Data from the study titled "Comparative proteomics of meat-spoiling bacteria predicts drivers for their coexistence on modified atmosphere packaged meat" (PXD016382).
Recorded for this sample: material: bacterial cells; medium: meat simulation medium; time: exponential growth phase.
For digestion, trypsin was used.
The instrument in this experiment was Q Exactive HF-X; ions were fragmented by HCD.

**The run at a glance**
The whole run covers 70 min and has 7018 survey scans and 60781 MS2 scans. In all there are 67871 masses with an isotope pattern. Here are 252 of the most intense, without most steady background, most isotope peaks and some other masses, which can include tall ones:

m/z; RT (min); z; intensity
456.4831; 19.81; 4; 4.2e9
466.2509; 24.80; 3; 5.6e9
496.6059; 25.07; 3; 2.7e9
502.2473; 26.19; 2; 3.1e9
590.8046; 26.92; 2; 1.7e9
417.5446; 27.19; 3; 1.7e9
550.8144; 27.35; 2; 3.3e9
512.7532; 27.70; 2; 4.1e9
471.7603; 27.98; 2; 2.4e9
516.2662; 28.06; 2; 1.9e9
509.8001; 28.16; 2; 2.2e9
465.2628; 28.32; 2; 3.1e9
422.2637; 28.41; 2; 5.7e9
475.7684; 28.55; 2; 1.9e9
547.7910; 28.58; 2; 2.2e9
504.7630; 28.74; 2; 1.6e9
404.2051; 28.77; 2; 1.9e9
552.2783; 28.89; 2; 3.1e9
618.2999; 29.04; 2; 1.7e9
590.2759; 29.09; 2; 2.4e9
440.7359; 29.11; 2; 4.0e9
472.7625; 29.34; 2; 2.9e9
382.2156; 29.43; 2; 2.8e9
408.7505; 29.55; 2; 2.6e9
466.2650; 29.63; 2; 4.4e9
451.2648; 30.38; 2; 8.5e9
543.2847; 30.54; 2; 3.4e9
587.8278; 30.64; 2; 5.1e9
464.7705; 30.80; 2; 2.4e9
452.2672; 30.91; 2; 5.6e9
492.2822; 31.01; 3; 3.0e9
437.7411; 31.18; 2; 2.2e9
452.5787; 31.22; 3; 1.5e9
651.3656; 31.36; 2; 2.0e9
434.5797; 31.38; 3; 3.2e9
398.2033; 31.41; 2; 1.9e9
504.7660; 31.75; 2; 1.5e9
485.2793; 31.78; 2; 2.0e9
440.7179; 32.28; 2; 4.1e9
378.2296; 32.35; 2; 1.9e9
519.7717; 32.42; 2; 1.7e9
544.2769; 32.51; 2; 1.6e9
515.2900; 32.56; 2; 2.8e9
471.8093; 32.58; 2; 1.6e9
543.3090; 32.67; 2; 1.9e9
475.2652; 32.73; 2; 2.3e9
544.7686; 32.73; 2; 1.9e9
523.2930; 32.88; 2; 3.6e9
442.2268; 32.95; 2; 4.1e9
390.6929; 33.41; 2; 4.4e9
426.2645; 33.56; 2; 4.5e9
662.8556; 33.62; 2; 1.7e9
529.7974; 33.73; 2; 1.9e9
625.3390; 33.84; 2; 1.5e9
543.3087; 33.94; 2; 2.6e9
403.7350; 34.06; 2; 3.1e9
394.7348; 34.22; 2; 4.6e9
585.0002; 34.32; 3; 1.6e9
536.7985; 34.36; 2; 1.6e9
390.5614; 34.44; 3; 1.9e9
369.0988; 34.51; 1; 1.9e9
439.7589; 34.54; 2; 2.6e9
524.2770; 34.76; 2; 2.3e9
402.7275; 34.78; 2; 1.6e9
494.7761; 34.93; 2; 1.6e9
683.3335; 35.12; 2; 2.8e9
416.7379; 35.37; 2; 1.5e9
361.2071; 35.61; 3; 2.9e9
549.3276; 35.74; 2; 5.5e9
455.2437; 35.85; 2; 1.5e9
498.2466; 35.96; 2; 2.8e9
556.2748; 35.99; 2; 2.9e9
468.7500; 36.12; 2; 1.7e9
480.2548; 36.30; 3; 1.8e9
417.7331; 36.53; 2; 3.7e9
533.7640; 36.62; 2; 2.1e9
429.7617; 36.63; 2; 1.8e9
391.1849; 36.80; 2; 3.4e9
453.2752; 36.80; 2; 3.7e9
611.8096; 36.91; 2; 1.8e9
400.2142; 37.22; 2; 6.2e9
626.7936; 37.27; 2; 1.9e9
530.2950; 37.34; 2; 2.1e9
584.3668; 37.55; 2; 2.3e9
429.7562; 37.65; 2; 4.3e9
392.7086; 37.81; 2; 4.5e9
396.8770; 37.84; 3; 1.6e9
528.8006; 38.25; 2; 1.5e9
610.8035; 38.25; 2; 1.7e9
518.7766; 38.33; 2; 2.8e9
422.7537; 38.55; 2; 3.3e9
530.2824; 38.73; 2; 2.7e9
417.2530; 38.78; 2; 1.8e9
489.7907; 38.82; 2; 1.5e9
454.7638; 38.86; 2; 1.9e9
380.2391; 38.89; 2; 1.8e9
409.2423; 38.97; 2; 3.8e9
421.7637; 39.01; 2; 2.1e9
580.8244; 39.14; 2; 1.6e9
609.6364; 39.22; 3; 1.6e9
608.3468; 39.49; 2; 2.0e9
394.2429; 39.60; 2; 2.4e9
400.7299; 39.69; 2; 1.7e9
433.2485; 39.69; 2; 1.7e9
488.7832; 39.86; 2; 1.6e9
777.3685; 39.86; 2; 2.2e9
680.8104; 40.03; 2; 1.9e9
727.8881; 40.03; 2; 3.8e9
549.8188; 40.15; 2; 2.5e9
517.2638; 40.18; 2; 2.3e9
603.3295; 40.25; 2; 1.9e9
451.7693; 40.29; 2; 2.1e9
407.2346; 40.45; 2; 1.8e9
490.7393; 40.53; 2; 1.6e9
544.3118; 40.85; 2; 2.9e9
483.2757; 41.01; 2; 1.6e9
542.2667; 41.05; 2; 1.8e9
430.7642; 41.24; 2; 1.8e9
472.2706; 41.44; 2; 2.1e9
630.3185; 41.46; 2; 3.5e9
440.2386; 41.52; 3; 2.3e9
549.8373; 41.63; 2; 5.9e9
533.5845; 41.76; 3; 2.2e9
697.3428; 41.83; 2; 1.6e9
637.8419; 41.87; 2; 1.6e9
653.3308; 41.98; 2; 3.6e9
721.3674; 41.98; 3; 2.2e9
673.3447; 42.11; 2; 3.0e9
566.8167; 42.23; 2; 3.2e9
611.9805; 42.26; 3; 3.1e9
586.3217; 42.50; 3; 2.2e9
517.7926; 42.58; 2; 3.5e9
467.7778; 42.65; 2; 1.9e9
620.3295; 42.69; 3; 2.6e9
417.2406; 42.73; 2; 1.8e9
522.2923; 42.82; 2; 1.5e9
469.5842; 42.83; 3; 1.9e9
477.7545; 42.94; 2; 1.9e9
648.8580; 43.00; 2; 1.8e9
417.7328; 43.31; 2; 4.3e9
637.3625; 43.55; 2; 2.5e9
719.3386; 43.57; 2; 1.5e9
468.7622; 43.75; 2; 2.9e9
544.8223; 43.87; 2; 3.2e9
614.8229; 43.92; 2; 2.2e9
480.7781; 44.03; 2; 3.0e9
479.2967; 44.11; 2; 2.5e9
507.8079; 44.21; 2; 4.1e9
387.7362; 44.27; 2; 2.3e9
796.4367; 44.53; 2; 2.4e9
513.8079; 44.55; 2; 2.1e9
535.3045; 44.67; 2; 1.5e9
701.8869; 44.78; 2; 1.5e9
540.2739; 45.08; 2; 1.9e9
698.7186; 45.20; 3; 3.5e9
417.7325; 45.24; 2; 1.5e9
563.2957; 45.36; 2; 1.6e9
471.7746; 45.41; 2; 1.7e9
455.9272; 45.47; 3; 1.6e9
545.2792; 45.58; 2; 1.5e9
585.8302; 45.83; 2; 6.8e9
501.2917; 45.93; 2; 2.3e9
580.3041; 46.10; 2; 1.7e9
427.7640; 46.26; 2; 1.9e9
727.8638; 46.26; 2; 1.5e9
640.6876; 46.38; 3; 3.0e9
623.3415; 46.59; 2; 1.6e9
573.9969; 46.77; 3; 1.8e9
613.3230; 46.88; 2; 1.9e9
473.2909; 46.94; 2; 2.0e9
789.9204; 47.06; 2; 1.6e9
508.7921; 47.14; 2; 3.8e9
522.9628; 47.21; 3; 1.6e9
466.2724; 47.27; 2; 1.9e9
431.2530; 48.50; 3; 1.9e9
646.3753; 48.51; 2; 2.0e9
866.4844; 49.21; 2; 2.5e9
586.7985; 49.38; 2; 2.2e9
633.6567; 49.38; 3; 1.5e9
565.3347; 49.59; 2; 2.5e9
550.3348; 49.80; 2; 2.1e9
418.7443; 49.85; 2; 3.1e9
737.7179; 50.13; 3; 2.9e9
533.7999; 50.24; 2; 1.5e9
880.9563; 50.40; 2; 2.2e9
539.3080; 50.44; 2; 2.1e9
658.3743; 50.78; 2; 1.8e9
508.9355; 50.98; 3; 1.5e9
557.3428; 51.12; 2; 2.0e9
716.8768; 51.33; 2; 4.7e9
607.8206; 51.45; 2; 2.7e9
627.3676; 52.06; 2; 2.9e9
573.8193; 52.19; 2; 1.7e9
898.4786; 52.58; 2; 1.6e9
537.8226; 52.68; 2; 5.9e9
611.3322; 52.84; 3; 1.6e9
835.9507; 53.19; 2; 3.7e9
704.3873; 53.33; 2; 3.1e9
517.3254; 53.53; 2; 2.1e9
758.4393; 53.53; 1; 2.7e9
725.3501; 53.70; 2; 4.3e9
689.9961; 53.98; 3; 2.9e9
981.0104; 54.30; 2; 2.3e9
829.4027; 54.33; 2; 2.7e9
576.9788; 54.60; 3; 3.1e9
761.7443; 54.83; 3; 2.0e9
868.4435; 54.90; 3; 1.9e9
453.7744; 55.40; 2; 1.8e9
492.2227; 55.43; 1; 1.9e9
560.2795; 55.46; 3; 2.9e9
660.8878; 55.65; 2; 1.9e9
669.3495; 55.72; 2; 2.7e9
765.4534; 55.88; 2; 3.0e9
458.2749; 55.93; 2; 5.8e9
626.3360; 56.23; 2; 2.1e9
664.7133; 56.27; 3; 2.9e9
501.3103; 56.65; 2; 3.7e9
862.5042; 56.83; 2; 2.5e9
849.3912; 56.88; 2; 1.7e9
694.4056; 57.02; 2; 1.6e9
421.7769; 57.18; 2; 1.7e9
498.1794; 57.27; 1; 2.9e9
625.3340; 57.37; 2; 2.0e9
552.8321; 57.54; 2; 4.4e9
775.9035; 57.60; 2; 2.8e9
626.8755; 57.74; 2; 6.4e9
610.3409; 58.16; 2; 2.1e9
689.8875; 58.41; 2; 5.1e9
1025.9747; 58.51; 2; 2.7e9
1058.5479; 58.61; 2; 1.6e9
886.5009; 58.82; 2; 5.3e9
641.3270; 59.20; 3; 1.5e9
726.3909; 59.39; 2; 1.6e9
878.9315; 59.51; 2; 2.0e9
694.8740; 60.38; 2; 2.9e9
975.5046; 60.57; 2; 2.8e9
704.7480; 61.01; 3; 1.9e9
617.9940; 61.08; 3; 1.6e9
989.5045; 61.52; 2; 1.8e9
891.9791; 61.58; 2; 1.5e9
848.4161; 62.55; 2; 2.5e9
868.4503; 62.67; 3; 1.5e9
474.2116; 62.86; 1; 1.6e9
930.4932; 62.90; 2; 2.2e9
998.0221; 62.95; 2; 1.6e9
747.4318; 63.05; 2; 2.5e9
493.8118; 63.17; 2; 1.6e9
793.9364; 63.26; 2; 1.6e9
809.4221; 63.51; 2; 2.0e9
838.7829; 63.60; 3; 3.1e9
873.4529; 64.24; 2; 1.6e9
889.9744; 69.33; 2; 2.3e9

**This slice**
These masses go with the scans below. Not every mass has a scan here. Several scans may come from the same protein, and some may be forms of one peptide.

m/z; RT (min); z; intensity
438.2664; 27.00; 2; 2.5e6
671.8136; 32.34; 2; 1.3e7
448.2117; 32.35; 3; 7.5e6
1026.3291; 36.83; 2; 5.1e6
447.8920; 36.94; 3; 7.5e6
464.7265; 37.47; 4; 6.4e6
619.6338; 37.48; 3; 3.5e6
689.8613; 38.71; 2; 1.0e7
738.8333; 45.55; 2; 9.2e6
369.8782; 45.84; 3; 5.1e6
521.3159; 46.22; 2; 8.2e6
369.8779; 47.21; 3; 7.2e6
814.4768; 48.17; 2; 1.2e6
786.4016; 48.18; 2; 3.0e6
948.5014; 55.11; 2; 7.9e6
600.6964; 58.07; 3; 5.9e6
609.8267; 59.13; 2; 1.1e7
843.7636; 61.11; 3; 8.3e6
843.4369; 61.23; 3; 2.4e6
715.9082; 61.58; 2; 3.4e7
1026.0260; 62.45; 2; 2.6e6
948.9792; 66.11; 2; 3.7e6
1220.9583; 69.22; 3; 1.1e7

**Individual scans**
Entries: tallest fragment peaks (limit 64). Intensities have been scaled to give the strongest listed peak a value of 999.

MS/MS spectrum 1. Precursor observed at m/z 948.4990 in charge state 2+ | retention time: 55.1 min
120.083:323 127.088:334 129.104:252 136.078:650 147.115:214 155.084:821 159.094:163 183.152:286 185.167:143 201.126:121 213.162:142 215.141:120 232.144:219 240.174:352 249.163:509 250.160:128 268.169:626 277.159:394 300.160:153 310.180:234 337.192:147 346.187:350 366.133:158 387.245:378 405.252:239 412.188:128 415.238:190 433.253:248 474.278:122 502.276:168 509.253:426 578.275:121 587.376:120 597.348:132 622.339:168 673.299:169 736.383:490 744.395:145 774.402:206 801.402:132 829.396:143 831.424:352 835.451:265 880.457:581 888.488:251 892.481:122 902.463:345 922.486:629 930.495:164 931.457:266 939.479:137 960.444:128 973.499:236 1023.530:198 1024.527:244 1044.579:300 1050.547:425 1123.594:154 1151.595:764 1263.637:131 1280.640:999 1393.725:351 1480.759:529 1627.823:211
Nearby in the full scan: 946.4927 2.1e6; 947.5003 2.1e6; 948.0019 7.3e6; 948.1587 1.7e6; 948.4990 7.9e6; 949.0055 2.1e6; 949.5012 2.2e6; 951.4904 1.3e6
Candidate: GPIFSIETQSVNLYNGR at M+1 (99%)
Protein: NUDIX hydrolase (KII88_01055, A0AB35FWW3)
Annotation: 120.083 (immonium F); 127.088 (a2); 136.078 (immonium Y); 155.084 (b2); 201.126 (int SI); 232.144 (y2); 240.174 (a3); 249.163 (int LY-28); 250.160 (b3-18); 268.169 (b3); 277.159 (int LY); 346.187 (y3); 387.245 (a4); 415.238 (b4); 474.278 (a5); 502.276 (b5); 509.253 (y4); 597.348 (b6-18); 622.339 (y5); 736.383 (y6); 744.395 (b7); 835.451 (y7); 922.486 (y8); 939.479 (parent-17^2); 1050.547 (y9); 1151.595 (y10); 1280.640 (y11); 1393.725 (y12); 1480.759 (y13); 1627.823 (y14)

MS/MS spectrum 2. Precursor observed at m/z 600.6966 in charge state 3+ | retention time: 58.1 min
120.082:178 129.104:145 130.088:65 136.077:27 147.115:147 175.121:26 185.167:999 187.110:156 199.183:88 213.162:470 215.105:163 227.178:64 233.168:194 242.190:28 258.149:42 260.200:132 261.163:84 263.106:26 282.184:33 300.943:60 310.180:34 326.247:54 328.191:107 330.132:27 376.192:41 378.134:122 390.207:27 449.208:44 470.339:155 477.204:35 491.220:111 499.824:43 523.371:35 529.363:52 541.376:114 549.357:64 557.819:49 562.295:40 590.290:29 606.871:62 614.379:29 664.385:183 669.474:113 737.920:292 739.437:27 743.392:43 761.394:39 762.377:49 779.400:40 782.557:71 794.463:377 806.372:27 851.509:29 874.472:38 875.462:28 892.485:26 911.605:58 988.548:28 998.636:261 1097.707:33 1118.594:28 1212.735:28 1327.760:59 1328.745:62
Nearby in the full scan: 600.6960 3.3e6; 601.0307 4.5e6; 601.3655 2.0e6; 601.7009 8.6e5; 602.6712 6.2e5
Candidate: VILFDDVSEIKAPILK (90%) or VIIFDDVSEIKAPILK (10%)
These differ only by I and L, which have the same mass.
Protein: HAD-IIB family hydrolase (KIJ07_00760, A0ABS7V1V7)
Annotation (best match): 120.082 (immonium F); 129.104 (y1-18); 130.088 (y1-17); 147.115 (y1); 185.167 (a2); 187.110 (int VS); 199.183 (int IL-28); 213.162 (b2); 215.105 (int DV); 227.178 (int IL); 233.168 (int LF-28); 242.190 (y2-18); 260.200 (y2); 261.163 (int LF); 263.106 (int FD); 282.184 (int API); 326.247 (b3); 330.132 (int DDV); 376.192 (int LFD); 378.134 (int FDD); 470.339 (y4); 477.204 (int FDDV); 491.220 (int LFDD); 499.824 (y9^2); 541.376 (y5); 549.357 (y10^2); 606.871 (y11^2); 664.385 (y12^2); 669.474 (y6); 737.920 (y13^2); 782.557 (y7); 794.463 (y14^2); 911.605 (y8); 998.636 (y9); 1097.707 (y10); 1212.735 (y11); 1327.760 (y12)

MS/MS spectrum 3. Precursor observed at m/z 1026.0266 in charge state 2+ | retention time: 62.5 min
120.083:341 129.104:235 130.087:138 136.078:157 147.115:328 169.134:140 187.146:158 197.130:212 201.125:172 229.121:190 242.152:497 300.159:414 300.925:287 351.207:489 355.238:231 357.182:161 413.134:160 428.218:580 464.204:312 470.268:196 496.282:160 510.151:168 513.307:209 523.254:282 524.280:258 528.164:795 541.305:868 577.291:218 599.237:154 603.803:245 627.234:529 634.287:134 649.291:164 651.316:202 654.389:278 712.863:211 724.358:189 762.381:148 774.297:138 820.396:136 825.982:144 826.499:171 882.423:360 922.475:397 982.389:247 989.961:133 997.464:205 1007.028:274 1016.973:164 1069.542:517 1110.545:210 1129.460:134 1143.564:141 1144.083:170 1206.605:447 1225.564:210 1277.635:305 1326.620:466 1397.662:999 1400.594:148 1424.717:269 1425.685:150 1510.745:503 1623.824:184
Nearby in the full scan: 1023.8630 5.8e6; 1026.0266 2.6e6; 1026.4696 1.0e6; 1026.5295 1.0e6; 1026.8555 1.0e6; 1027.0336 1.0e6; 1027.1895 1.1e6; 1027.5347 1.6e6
Candidate: ADIQLIATDLDGTFLSDDK (99%)
Protein: HAD-IIB family hydrolase (KIJ07_00760, A0ABS7V1V7)
Annotation: 120.083 (immonium F); 129.104 (y1-18); 130.087 (y1-17); 147.115 (y1); 300.159 (b3); 355.238 (int IQL); 357.182 (int DIQ); 428.218 (b4); 464.204 (y4); 470.268 (int DIQL); 513.307 (a5); 524.280 (b5-17); 541.305 (b5); 577.291 (y5); 654.389 (b6); 724.358 (y6); 882.423 (y8); 997.464 (y9); 1110.545 (y10); 1225.564 (y11); 1326.620 (y12); 1397.662 (y13); 1510.745 (y14); 1623.824 (y15)

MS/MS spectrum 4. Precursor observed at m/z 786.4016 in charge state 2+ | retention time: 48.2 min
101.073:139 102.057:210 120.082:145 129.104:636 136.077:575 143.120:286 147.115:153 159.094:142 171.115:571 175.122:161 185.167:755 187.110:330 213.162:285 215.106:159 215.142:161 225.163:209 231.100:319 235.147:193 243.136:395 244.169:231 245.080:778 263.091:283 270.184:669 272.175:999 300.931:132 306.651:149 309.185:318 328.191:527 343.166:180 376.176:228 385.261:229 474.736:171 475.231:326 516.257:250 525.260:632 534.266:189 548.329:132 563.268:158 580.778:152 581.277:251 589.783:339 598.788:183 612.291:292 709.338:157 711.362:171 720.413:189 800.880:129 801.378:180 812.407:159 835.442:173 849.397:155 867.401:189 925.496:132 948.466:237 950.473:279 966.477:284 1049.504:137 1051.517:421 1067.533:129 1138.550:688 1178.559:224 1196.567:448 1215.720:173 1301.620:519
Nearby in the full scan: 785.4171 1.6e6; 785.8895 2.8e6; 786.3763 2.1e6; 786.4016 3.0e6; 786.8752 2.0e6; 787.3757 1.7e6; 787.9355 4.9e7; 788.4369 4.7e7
Candidate: GLVYSTDDTAYIPR at M+1 (99%)
Protein: HAD-IIB family hydrolase (KIJ07_00760, A0ABS7V1V7)
Annotation: 136.077 (immonium Y); 143.120 (a2); 171.115 (b2); 175.122 (y1); 270.184 (b3); 272.175 (y2); 385.261 (y3); 548.329 (y4); 720.413 (y6); 835.442 (y7); 950.473 (y8); 1051.517 (y9); 1138.550 (y10); 1301.620 (y11)

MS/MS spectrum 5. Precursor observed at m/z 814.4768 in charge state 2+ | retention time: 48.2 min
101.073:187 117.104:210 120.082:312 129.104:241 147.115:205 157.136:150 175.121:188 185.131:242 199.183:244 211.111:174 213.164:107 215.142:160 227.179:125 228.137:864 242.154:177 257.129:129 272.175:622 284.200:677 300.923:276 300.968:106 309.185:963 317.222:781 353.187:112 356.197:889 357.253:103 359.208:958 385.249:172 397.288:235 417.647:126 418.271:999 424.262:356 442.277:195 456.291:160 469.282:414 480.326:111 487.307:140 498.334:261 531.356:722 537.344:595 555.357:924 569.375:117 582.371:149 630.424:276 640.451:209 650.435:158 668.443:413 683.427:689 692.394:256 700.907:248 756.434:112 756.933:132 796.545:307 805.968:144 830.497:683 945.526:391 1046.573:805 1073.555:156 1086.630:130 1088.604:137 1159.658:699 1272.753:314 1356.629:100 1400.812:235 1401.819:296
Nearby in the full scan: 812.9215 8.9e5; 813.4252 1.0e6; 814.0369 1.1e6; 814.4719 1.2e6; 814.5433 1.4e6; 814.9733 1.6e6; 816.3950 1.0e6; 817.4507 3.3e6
Candidate: VQQLLTDFPVKPSR (99%)
Protein: HAD-IIB family hydrolase (KIJ07_00760, A0ABS7V1V7)
Annotation: 101.073 (immonium Q); 120.082 (immonium F); 175.121 (y1); 211.111 (b2-17); 228.137 (b2); 356.197 (b3); 359.208 (y3); 469.282 (b4); 487.307 (y4); 582.371 (b5); 683.427 (y6); 692.394 (y12-17^2); 700.907 (y12^2); 830.497 (y7); 945.526 (y8); 1046.573 (y9); 1159.658 (y10); 1272.753 (y11); 1400.812 (y12); 1401.819 (y12 M+1)

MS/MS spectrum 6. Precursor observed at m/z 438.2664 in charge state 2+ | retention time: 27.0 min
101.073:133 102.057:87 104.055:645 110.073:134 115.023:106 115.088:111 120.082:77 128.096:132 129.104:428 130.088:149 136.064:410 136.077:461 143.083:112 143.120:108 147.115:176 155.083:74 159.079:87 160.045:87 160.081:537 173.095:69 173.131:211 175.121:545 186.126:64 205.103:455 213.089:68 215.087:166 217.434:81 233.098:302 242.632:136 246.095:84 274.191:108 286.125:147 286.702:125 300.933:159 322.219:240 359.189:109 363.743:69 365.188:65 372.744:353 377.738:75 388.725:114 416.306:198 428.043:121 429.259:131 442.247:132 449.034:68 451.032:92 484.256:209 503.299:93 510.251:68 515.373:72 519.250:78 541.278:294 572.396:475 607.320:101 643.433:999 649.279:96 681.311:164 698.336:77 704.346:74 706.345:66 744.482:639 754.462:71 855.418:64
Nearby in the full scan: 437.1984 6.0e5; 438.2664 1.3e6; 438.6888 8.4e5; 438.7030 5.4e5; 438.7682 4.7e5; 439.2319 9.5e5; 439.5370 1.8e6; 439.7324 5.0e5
Candidate: MTAGVIKR (99%)
Protein: NUDIX hydrolase (KII88_01055, A0AB35FWW3)
Annotation: 104.055 (immonium M); 155.083 (int TA-18); 173.095 (int TA); 175.121 (y1); 205.103 (a2); 215.087 (b2-18); 233.098 (b2); 286.125 (b3-18); 286.702 (y5^2); 322.219 (y6^2); 363.743 (y7-18^2); 372.744 (y7^2); 416.306 (y3); 429.259 (parent-18^2); 515.373 (y4); 572.396 (y5); 643.433 (y6); 744.482 (y7)

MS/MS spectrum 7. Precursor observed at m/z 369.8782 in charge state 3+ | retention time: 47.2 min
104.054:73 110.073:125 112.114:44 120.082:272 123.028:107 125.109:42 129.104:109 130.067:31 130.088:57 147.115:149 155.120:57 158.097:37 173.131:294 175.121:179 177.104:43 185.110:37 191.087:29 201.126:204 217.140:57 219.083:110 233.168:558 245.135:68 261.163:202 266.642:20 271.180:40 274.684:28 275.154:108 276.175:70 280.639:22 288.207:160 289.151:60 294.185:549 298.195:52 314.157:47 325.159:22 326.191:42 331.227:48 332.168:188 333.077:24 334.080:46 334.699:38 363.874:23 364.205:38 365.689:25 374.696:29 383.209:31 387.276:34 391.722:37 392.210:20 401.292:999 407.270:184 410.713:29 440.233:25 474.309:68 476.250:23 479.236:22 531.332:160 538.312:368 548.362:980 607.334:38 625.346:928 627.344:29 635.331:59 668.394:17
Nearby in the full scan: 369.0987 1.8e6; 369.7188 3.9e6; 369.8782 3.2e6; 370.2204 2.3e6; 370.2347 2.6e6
Candidate: TVEETFIIR (99%)
Protein: Copper resistance protein CopC (CNY62_04040, A0A1D2LUU7, Brochothrix thermosphacta)
Annotation: 120.082 (immonium F); 173.131 (a2); 175.121 (y1); 201.126 (b2); 271.180 (y2-17); 274.684 (y4^2); 288.207 (y2); 363.874 (parent-18^3); 364.205 (parent-17^3); 401.292 (y3); 531.332 (y4-17); 548.362 (y4)

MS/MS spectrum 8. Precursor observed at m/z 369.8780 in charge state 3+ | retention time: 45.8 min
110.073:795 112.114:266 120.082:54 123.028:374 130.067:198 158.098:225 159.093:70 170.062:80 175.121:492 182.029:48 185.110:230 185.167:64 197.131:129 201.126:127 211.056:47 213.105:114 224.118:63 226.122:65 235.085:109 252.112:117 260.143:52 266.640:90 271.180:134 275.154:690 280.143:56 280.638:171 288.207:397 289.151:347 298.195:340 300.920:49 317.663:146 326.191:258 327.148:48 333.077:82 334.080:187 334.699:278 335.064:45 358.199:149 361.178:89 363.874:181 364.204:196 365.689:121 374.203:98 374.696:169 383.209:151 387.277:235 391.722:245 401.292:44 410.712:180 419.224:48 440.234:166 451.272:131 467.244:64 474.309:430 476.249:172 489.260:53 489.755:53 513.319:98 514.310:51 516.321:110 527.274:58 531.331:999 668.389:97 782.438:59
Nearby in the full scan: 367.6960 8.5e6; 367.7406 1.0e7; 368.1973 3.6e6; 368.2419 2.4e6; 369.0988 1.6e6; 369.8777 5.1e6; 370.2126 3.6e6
Same precursor as scan 7. Shared peaks include that scan's b2, y1, y2 and y3.
Candidate: TVEETFIIR (85%)
Protein: Copper resistance protein CopC (CNY62_04040, A0A1D2LUU7, Brochothrix thermosphacta)
Annotation: 120.082 (immonium F); 175.121 (y1); 201.126 (b2); 271.180 (y2-17); 288.207 (y2); 363.874 (parent-18^3); 364.204 (parent-17^3); 401.292 (y3); 531.331 (y4-17)

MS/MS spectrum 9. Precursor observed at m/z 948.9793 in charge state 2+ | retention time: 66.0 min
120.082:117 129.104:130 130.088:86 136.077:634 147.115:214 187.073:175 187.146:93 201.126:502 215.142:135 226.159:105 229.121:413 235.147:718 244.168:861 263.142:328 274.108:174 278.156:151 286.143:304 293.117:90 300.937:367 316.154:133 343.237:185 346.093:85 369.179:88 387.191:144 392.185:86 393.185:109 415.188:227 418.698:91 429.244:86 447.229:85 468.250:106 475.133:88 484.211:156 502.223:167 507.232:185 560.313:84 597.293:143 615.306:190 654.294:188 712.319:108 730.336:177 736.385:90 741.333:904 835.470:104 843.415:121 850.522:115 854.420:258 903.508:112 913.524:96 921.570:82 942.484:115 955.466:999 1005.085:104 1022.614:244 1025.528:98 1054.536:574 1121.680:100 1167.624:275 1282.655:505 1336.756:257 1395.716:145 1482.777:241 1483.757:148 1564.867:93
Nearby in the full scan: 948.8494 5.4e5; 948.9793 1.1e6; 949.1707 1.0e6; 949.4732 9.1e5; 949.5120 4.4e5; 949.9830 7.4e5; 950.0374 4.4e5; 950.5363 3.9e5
Candidate: DLGESLDLVTISFNDMK (99%)
Protein: NUDIX hydrolase (KII88_01055, A0AB35FWW3)
Annotation: 120.082 (immonium F); 129.104 (y1-18); 130.088 (y1-17); 147.115 (y1); 187.073 (int GE); 187.146 (int TI-28); 201.126 (a2); 215.142 (int TI); 229.121 (b2); 274.108 (int GES); 278.156 (y2); 286.143 (b3); 316.154 (int SLD); 387.191 (a4); 393.185 (y3); 415.188 (b4); 484.211 (b5-18); 502.223 (b5); 507.232 (y4); 597.293 (b6-18); 615.306 (b6); 654.294 (y5); 712.319 (b7-18); 730.336 (b7); 741.333 (y6); 843.415 (b8); 854.420 (y7); 942.484 (b9); 955.466 (y8); 1025.528 (b10-18); 1054.536 (y9); 1167.624 (y10); 1282.655 (y11); 1482.777 (y13)
Probably co-isolated: VYEDDDVLAFLDISQVTAGHTLVVPK (3+, m/z 948.84): 244.168 (y2); 263.142 (b2); 343.237 (y3); 392.185 (b3); 850.522 (y8); 1022.614 (y10); 1121.680 (y11)

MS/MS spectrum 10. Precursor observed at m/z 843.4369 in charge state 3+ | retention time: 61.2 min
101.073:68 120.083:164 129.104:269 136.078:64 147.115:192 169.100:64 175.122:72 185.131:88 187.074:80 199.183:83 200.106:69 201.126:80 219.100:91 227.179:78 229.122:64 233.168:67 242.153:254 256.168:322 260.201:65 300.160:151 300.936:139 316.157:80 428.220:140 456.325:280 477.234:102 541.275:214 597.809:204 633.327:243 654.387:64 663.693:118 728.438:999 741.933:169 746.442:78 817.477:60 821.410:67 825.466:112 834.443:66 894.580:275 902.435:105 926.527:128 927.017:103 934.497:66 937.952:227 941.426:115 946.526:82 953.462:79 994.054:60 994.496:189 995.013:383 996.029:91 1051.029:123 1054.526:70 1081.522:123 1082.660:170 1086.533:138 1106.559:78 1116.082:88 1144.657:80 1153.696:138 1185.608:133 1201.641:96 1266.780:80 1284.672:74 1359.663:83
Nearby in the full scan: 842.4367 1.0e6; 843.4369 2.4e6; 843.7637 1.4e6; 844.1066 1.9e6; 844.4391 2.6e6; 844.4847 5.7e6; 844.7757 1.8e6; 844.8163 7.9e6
Compared with scan 3, the neutral mass is about 477.25 Da heavier. Recurring here: that scan's b3, b4, b6 and y1. Shifted by that mass: scan 3's y5 to 1054.526 (y9 here), y8 to 1359.663 (y12 here).
Candidate: ADIQLIATDLDGTFLSDDKSFDK (90%)
Protein: HAD-IIB family hydrolase (KIJ07_00760, A0ABS7V1V7)
Annotation: 101.073 (immonium Q); 120.083 (immonium F); 129.104 (y1-18); 147.115 (y1); 187.074 (b2); 300.160 (b3); 428.220 (b4); 654.387 (b6); 902.435 (y16^2); 937.952 (y17^2); 941.426 (y8); 994.496 (y18^2); 1051.029 (y19^2); 1054.526 (y9); 1106.559 (y20-17^2); 1359.663 (y12)

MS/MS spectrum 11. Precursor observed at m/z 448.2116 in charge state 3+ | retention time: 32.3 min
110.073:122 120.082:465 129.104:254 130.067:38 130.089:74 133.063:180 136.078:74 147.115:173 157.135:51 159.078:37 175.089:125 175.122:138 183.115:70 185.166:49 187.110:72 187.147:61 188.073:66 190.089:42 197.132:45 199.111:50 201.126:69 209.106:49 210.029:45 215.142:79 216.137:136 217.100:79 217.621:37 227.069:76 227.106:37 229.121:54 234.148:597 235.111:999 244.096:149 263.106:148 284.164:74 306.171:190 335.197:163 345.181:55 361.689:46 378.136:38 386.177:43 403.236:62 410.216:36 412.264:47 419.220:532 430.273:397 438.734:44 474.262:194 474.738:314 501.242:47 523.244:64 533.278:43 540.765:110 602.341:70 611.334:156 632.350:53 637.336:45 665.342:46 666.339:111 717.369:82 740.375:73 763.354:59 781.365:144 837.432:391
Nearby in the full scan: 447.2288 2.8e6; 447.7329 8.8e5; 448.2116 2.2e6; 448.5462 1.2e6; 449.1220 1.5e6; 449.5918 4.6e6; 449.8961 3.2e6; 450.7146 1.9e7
Candidate: DFDQPEHAVER (99%)
Protein: NUDIX hydrolase (KII88_01055, A0AB35FWW3)
Annotation: 110.073 (immonium H); 120.082 (immonium F); 175.122 (y1); 199.111 (int PE-28); 201.126 (int VE-28); 209.106 (int HA); 227.106 (int PE); 229.121 (int VE); 235.111 (a2); 244.096 (int DQ); 263.106 (b2); 306.171 (y5^2); 361.689 (y6-18^2); 378.136 (b3); 403.236 (y3); 410.216 (y7-18^2); 419.220 (y7^2); 474.738 (y8-17^2); 540.765 (y9^2); 611.334 (y5); 740.375 (y6); 837.432 (y7)

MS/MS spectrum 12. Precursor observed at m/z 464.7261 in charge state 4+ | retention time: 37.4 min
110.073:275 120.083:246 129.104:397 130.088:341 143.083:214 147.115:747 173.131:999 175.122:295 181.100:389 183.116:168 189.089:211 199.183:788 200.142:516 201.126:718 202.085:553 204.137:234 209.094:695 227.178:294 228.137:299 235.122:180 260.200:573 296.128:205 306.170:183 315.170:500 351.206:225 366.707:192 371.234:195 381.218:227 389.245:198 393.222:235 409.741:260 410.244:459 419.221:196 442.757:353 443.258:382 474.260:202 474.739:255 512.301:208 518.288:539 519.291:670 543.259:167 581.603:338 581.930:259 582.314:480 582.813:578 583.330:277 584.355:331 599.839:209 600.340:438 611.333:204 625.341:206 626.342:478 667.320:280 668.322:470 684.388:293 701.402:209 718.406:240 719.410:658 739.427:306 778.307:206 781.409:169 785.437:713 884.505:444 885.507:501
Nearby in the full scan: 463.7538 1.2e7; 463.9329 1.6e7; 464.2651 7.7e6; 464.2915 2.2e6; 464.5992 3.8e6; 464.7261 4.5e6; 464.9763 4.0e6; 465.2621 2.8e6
Against scan 11, this peptide measures about 513.26 Da heavier. Shared peaks include that scan's y1, y5, y5^2 and y7^2.
Candidate: LDERDFDQPEHAVER (60%)
Protein: NUDIX hydrolase (KII88_01055, A0AB35FWW3), if the peptide is right
Annotation: 110.073 (immonium H); 120.083 (immonium F); 175.122 (y1); 201.126 (a2); 306.170 (y5^2); 419.221 (y7^2); 474.739 (y8-17^2); 543.259 (y13^3); 581.603 (y14^3); 611.333 (y5)

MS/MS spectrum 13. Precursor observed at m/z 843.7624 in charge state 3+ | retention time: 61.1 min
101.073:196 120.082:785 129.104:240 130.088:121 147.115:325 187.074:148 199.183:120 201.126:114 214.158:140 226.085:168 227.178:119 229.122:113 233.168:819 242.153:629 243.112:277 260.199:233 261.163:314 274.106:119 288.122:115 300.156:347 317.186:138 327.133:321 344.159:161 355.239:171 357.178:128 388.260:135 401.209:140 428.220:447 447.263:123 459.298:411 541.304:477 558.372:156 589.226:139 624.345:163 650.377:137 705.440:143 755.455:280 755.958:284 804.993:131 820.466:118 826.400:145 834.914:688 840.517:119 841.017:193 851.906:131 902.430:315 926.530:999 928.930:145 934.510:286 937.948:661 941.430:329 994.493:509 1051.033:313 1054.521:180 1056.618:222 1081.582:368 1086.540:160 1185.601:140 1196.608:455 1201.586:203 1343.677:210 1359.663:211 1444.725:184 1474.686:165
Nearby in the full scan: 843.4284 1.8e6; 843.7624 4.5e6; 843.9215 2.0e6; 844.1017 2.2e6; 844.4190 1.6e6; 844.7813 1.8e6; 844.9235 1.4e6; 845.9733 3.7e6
Candidate: ADIQLIATDLDGTFLSDDKSFDK at M+1 (98%)
Protein: HAD-IIB family hydrolase (KIJ07_00760, A0ABS7V1V7)
Annotation: 101.073 (immonium Q); 120.082 (immonium F); 129.104 (y1-18); 130.088 (y1-17); 147.115 (y1); 187.074 (b2); 274.106 (int DGT); 288.122 (int ATD); 300.156 (b3); 355.239 (int IQL); 357.178 (int DIQ); 401.209 (int IATD); 428.220 (b4); 541.304 (b5); 624.345 (y5); 851.906 (y15^2); 902.430 (y16^2); 937.948 (y17^2); 941.430 (y8); 994.493 (y18^2); 1051.033 (y19^2); 1054.521 (y9); 1201.586 (y10); 1359.663 (y12); 1474.686 (y13)

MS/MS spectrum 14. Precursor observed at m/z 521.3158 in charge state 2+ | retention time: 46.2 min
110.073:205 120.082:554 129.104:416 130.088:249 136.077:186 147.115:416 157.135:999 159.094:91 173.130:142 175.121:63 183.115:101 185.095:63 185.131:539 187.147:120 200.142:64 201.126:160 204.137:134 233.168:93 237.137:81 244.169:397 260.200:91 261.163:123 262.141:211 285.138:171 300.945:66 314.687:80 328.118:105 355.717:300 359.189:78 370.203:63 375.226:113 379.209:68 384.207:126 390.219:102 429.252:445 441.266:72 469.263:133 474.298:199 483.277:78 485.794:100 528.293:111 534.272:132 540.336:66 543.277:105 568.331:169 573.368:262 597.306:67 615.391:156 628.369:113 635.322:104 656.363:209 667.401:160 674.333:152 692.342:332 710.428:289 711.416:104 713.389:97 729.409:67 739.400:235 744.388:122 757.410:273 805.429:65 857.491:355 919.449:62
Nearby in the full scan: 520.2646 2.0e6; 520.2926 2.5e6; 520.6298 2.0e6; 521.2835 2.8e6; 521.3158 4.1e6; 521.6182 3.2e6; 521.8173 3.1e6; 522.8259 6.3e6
Candidate: ALFHVVLDK (99%)
Protein: HAD-IIB family hydrolase (KIJ07_00760, A0ABS7V1V7)
Annotation: 110.073 (immonium H); 120.082 (immonium F); 129.104 (y1-18); 130.088 (y1-17); 147.115 (y1); 157.135 (a2); 185.131 (b2); 233.168 (int LF-28); 237.137 (int HV); 261.163 (int LF); 262.141 (y2); 285.138 (int FH); 355.717 (y6^2); 375.226 (y3); 384.207 (int FHV); 429.252 (y7^2); 441.266 (a4); 469.263 (b4); 474.298 (y4); 483.277 (int FHVV); 485.794 (y8^2); 540.336 (a5); 568.331 (b5); 573.368 (y5); 667.401 (b6); 710.428 (y6); 857.491 (y7)

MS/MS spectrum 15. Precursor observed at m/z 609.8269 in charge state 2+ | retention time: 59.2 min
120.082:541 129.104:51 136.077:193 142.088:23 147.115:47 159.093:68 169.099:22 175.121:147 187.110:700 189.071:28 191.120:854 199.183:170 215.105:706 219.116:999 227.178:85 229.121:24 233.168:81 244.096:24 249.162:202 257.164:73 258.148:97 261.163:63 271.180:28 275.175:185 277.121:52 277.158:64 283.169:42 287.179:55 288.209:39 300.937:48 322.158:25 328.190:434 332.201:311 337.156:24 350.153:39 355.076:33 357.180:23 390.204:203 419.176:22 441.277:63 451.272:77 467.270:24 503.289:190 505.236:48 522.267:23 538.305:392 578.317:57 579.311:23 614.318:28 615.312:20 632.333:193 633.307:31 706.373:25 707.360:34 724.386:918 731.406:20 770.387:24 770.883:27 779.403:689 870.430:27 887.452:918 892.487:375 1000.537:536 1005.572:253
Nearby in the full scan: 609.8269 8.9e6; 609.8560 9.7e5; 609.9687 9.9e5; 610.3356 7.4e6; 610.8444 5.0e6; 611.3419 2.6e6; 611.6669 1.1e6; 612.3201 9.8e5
Candidate: AFLYWSYLR (99%)
Protein: NUDIX hydrolase (KII88_01055, A0AB35FWW3)
Annotation: 120.082 (immonium F); 136.077 (immonium Y); 159.093 (immonium W); 175.121 (y1); 191.120 (a2); 219.116 (b2); 233.168 (int FL-28); 249.162 (int LY-28); 261.163 (int FL); 271.180 (y2-17); 277.158 (int LY); 288.209 (y2); 322.158 (int YW-28); 332.201 (b3); 350.153 (int YW); 451.272 (y3); 538.305 (y4); 706.373 (y5-18); 707.360 (y5-17); 724.386 (y5); 870.430 (y6-17); 887.452 (y6); 1000.537 (y7)

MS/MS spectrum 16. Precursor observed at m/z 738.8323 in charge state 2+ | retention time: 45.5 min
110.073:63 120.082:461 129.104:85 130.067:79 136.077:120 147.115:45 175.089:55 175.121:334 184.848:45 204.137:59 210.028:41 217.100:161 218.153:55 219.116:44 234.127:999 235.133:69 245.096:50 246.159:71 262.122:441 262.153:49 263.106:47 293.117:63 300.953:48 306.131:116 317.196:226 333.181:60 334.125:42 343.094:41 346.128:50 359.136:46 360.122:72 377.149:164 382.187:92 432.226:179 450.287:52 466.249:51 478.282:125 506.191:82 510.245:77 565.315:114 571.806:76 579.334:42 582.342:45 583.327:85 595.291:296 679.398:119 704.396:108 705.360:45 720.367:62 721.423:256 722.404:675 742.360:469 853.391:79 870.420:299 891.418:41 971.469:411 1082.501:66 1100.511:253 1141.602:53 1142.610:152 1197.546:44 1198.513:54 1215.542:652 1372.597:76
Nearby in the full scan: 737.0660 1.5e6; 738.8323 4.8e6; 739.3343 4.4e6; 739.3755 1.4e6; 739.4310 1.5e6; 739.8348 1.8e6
Candidate: NFDETQFYDAAR (99%)
Protein: HAD-IIB family hydrolase (KIJ07_00760, A0ABS7V1V7)
Annotation: 120.082 (immonium F); 136.077 (immonium Y); 175.121 (y1); 234.127 (a2); 245.096 (b2-17); 246.159 (y2); 262.122 (b2); 263.106 (int FD); 317.196 (y3); 346.128 (int DET); 359.136 (b3-18); 360.122 (b3-17); 377.149 (b3); 432.226 (y4); 506.191 (b4); 595.291 (y5); 742.360 (y6); 853.391 (y7-17); 870.420 (y7); 971.469 (y8); 1082.501 (y9-18); 1100.511 (y9); 1198.513 (y10-17); 1215.542 (y10)

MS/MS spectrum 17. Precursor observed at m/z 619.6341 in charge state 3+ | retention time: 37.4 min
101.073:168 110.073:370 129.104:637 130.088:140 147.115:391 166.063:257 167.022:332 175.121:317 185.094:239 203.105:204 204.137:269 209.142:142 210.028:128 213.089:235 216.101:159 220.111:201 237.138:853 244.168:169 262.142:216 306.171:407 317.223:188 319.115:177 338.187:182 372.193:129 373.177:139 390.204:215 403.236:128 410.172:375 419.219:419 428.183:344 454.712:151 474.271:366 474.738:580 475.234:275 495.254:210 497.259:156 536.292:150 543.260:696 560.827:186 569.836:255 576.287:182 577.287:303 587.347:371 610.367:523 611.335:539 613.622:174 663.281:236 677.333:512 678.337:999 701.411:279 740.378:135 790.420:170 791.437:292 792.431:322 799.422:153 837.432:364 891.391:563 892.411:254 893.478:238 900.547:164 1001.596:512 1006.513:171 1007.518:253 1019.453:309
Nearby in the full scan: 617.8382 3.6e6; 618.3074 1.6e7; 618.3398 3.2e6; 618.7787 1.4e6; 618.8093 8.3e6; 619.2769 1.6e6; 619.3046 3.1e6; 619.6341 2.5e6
Candidate: LDERDFDQPEHAVER at M+1 (99%)
Protein: NUDIX hydrolase (KII88_01055, A0AB35FWW3)
Annotation: 101.073 (immonium Q); 110.073 (immonium H); 175.121 (y1); 306.171 (y5^2); 403.236 (y3); 419.219 (y7^2); 474.271 (y4); 474.738 (y8-17^2); 543.260 (y13^3); 611.335 (y5); 613.622 (parent-17^3); 740.378 (y6); 837.432 (y7); 891.391 (b7); 1019.453 (b8)

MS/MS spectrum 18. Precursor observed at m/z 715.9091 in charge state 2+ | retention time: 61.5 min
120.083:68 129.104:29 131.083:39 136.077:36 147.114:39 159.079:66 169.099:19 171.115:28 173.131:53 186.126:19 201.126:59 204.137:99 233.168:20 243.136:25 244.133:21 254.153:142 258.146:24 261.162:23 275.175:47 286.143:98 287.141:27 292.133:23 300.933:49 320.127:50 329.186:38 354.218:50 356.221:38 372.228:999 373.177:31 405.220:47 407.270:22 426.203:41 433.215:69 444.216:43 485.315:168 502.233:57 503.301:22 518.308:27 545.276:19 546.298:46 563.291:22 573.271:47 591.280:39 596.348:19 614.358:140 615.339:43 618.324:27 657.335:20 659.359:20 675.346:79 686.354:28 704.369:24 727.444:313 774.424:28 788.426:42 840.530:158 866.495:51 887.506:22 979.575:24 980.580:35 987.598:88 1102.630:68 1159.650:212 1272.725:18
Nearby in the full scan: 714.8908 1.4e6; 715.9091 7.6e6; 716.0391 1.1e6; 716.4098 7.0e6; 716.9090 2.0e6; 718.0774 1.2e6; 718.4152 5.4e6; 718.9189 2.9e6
Candidate: ASIGDFILEIPAGK (99%)
Protein: NUDIX hydrolase (KII88_01055, A0AB35FWW3)
Annotation: 120.083 (immonium F); 129.104 (y1-18); 131.083 (a2); 147.114 (y1); 159.079 (b2); 169.099 (int PA); 171.115 (int IG); 173.131 (int SI-28); 186.126 (y2-18); 201.126 (int SI); 204.137 (y2); 233.168 (int FI-28); 243.136 (int LE); 254.153 (b3-18); 258.146 (y3-17); 261.162 (int FI); 275.175 (y3); 286.143 (int IGD); 320.127 (int GDF); 329.186 (b4); 354.218 (y4-18); 356.221 (int ILE); 372.228 (y4); 373.177 (int SIGD); 426.203 (b5-18); 433.215 (int IGDF); 444.216 (b5); 485.315 (y5); 573.271 (b6-18); 591.280 (b6); 596.348 (y6-18); 614.358 (y6); 686.354 (b7-18); 704.369 (b7); 727.444 (y7); 840.530 (y8); 987.598 (y9); 1102.630 (y10); 1159.650 (y11); 1272.725 (y12)
Probably co-isolated: ATNYLSAGMIFLK (2+, m/z 714.89): 287.141 (b3); 407.270 (y3); 563.291 (b5); 866.495 (y8); 979.575 (y9)

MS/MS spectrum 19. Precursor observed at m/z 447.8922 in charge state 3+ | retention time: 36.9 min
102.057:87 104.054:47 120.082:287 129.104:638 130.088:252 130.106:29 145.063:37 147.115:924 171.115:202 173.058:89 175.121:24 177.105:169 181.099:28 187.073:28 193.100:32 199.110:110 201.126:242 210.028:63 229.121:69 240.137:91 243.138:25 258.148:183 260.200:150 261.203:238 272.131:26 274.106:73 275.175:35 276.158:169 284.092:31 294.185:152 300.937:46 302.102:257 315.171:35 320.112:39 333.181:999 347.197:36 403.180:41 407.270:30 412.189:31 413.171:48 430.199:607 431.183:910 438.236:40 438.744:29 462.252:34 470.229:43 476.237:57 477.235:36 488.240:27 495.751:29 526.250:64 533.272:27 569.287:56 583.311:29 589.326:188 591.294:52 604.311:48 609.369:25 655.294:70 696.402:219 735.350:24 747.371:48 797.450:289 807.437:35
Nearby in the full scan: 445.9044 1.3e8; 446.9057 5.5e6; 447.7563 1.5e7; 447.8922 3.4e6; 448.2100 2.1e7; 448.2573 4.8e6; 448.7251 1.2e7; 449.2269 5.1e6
Candidate: unknown

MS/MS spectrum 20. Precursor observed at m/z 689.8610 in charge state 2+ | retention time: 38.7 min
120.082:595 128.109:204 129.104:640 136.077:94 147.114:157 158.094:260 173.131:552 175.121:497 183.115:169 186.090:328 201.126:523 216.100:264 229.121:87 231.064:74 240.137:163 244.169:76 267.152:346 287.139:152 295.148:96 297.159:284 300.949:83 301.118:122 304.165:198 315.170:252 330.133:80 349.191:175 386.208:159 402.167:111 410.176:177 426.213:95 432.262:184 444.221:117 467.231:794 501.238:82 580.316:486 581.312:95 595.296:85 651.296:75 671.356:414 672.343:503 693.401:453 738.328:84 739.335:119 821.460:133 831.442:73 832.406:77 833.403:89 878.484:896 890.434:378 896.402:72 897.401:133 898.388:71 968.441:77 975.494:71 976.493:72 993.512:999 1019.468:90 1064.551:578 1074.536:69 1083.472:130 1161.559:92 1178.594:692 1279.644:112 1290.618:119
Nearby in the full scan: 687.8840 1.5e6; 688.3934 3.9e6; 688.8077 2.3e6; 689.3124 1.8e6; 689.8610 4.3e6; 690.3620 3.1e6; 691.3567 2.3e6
Candidate: VTNADGQLIYER (99%)
Protein: HAD-IIB family hydrolase (KIJ07_00760, A0ABS7V1V7)
Annotation: 136.077 (immonium Y); 158.094 (y1-17); 173.131 (a2); 175.121 (y1); 183.115 (b2-18); 186.090 (int NA); 201.126 (b2); 216.100 (int TN); 287.139 (y2-17); 297.159 (b3-18); 301.118 (int NAD); 304.165 (y2); 315.170 (b3); 386.208 (b4); 402.167 (int TNAD); 467.231 (y3); 501.238 (b5); 580.316 (y4); 693.401 (y5); 821.460 (y6); 878.484 (y7); 975.494 (y8-18); 976.493 (y8-17); 993.512 (y8); 1064.551 (y9); 1161.559 (y10-17); 1178.594 (y10); 1279.644 (y11)
Probably co-isolated: FFDAGTSGGM(ox)SGAR (2+, m/z 688.81): 295.148 (b2); 410.176 (b3); 651.296 (y7); 738.328 (y8); 896.402 (y10)

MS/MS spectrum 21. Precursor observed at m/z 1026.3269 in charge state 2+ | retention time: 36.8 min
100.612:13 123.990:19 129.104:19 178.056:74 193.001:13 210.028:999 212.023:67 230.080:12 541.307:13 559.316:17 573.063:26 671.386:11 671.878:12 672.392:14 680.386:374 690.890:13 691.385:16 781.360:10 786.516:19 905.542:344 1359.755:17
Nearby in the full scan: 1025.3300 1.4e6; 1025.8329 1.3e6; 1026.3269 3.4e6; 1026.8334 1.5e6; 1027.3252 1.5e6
Candidate: not identified

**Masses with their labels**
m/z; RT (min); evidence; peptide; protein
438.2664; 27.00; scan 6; MTAGVIKR; NUDIX hydrolase (A0AB35FWW3)
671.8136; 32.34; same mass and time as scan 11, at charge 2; DFDQPEHAVER; NUDIX hydrolase (A0AB35FWW3)
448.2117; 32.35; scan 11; DFDQPEHAVER; NUDIX hydrolase (A0AB35FWW3)
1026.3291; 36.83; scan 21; no label; -
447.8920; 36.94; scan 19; no label; -
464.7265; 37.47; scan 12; LDERDFDQPEHAVER (uncertain); NUDIX hydrolase (A0AB35FWW3), if the peptide is right
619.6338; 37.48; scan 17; LDERDFDQPEHAVER at M+1; NUDIX hydrolase (A0AB35FWW3)
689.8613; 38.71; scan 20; VTNADGQLIYER; HAD-IIB family hydrolase (A0ABS7V1V7)
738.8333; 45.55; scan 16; NFDETQFYDAAR; HAD-IIB family hydrolase (A0ABS7V1V7)
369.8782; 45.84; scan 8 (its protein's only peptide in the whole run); TVEETFIIR; Copper resistance protein CopC (A0A1D2LUU7) (rests on one peptide)
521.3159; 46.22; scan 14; ALFHVVLDK; HAD-IIB family hydrolase (A0ABS7V1V7)
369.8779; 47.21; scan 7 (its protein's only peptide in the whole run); TVEETFIIR; Copper resistance protein CopC (A0A1D2LUU7) (rests on one peptide)
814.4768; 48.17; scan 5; VQQLLTDFPVKPSR; HAD-IIB family hydrolase (A0ABS7V1V7)
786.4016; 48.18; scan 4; GLVYSTDDTAYIPR at M+1; HAD-IIB family hydrolase (A0ABS7V1V7)
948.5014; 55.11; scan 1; GPIFSIETQSVNLYNGR at M+1; NUDIX hydrolase (A0AB35FWW3)
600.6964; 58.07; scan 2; VILFDDVSEIKAPILK; HAD-IIB family hydrolase (A0ABS7V1V7)
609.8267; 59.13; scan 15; AFLYWSYLR; NUDIX hydrolase (A0AB35FWW3)
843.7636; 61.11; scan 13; ADIQLIATDLDGTFLSDDKSFDK at M+1; HAD-IIB family hydrolase (A0ABS7V1V7)
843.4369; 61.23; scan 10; ADIQLIATDLDGTFLSDDKSFDK; HAD-IIB family hydrolase (A0ABS7V1V7)
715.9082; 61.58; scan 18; ASIGDFILEIPAGK; NUDIX hydrolase (A0AB35FWW3)
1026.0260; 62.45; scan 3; ADIQLIATDLDGTFLSDDK; HAD-IIB family hydrolase (A0ABS7V1V7)
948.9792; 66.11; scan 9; DLGESLDLVTISFNDMK; NUDIX hydrolase (A0AB35FWW3)
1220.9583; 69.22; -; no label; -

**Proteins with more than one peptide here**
- Scans 1, 6, 9, 11, 15, 17 and 18: 7 peptides of NUDIX hydrolase (KII88_01055, A0AB35FWW3). These scans cover residues 16-32, 64-92, 100-107, 142-158 and 174-182 of its 183 residues. Scan 12 may belong here too.
- Scans 2, 3, 4, 5, 10, 13, 14, 16 and 20: 8 peptides of HAD-IIB family hydrolase (KIJ07_00760, A0ABS7V1V7). These scans cover residues 2-33, 74-85, 95-122, 139-154 and 161-172 of its 267 residues.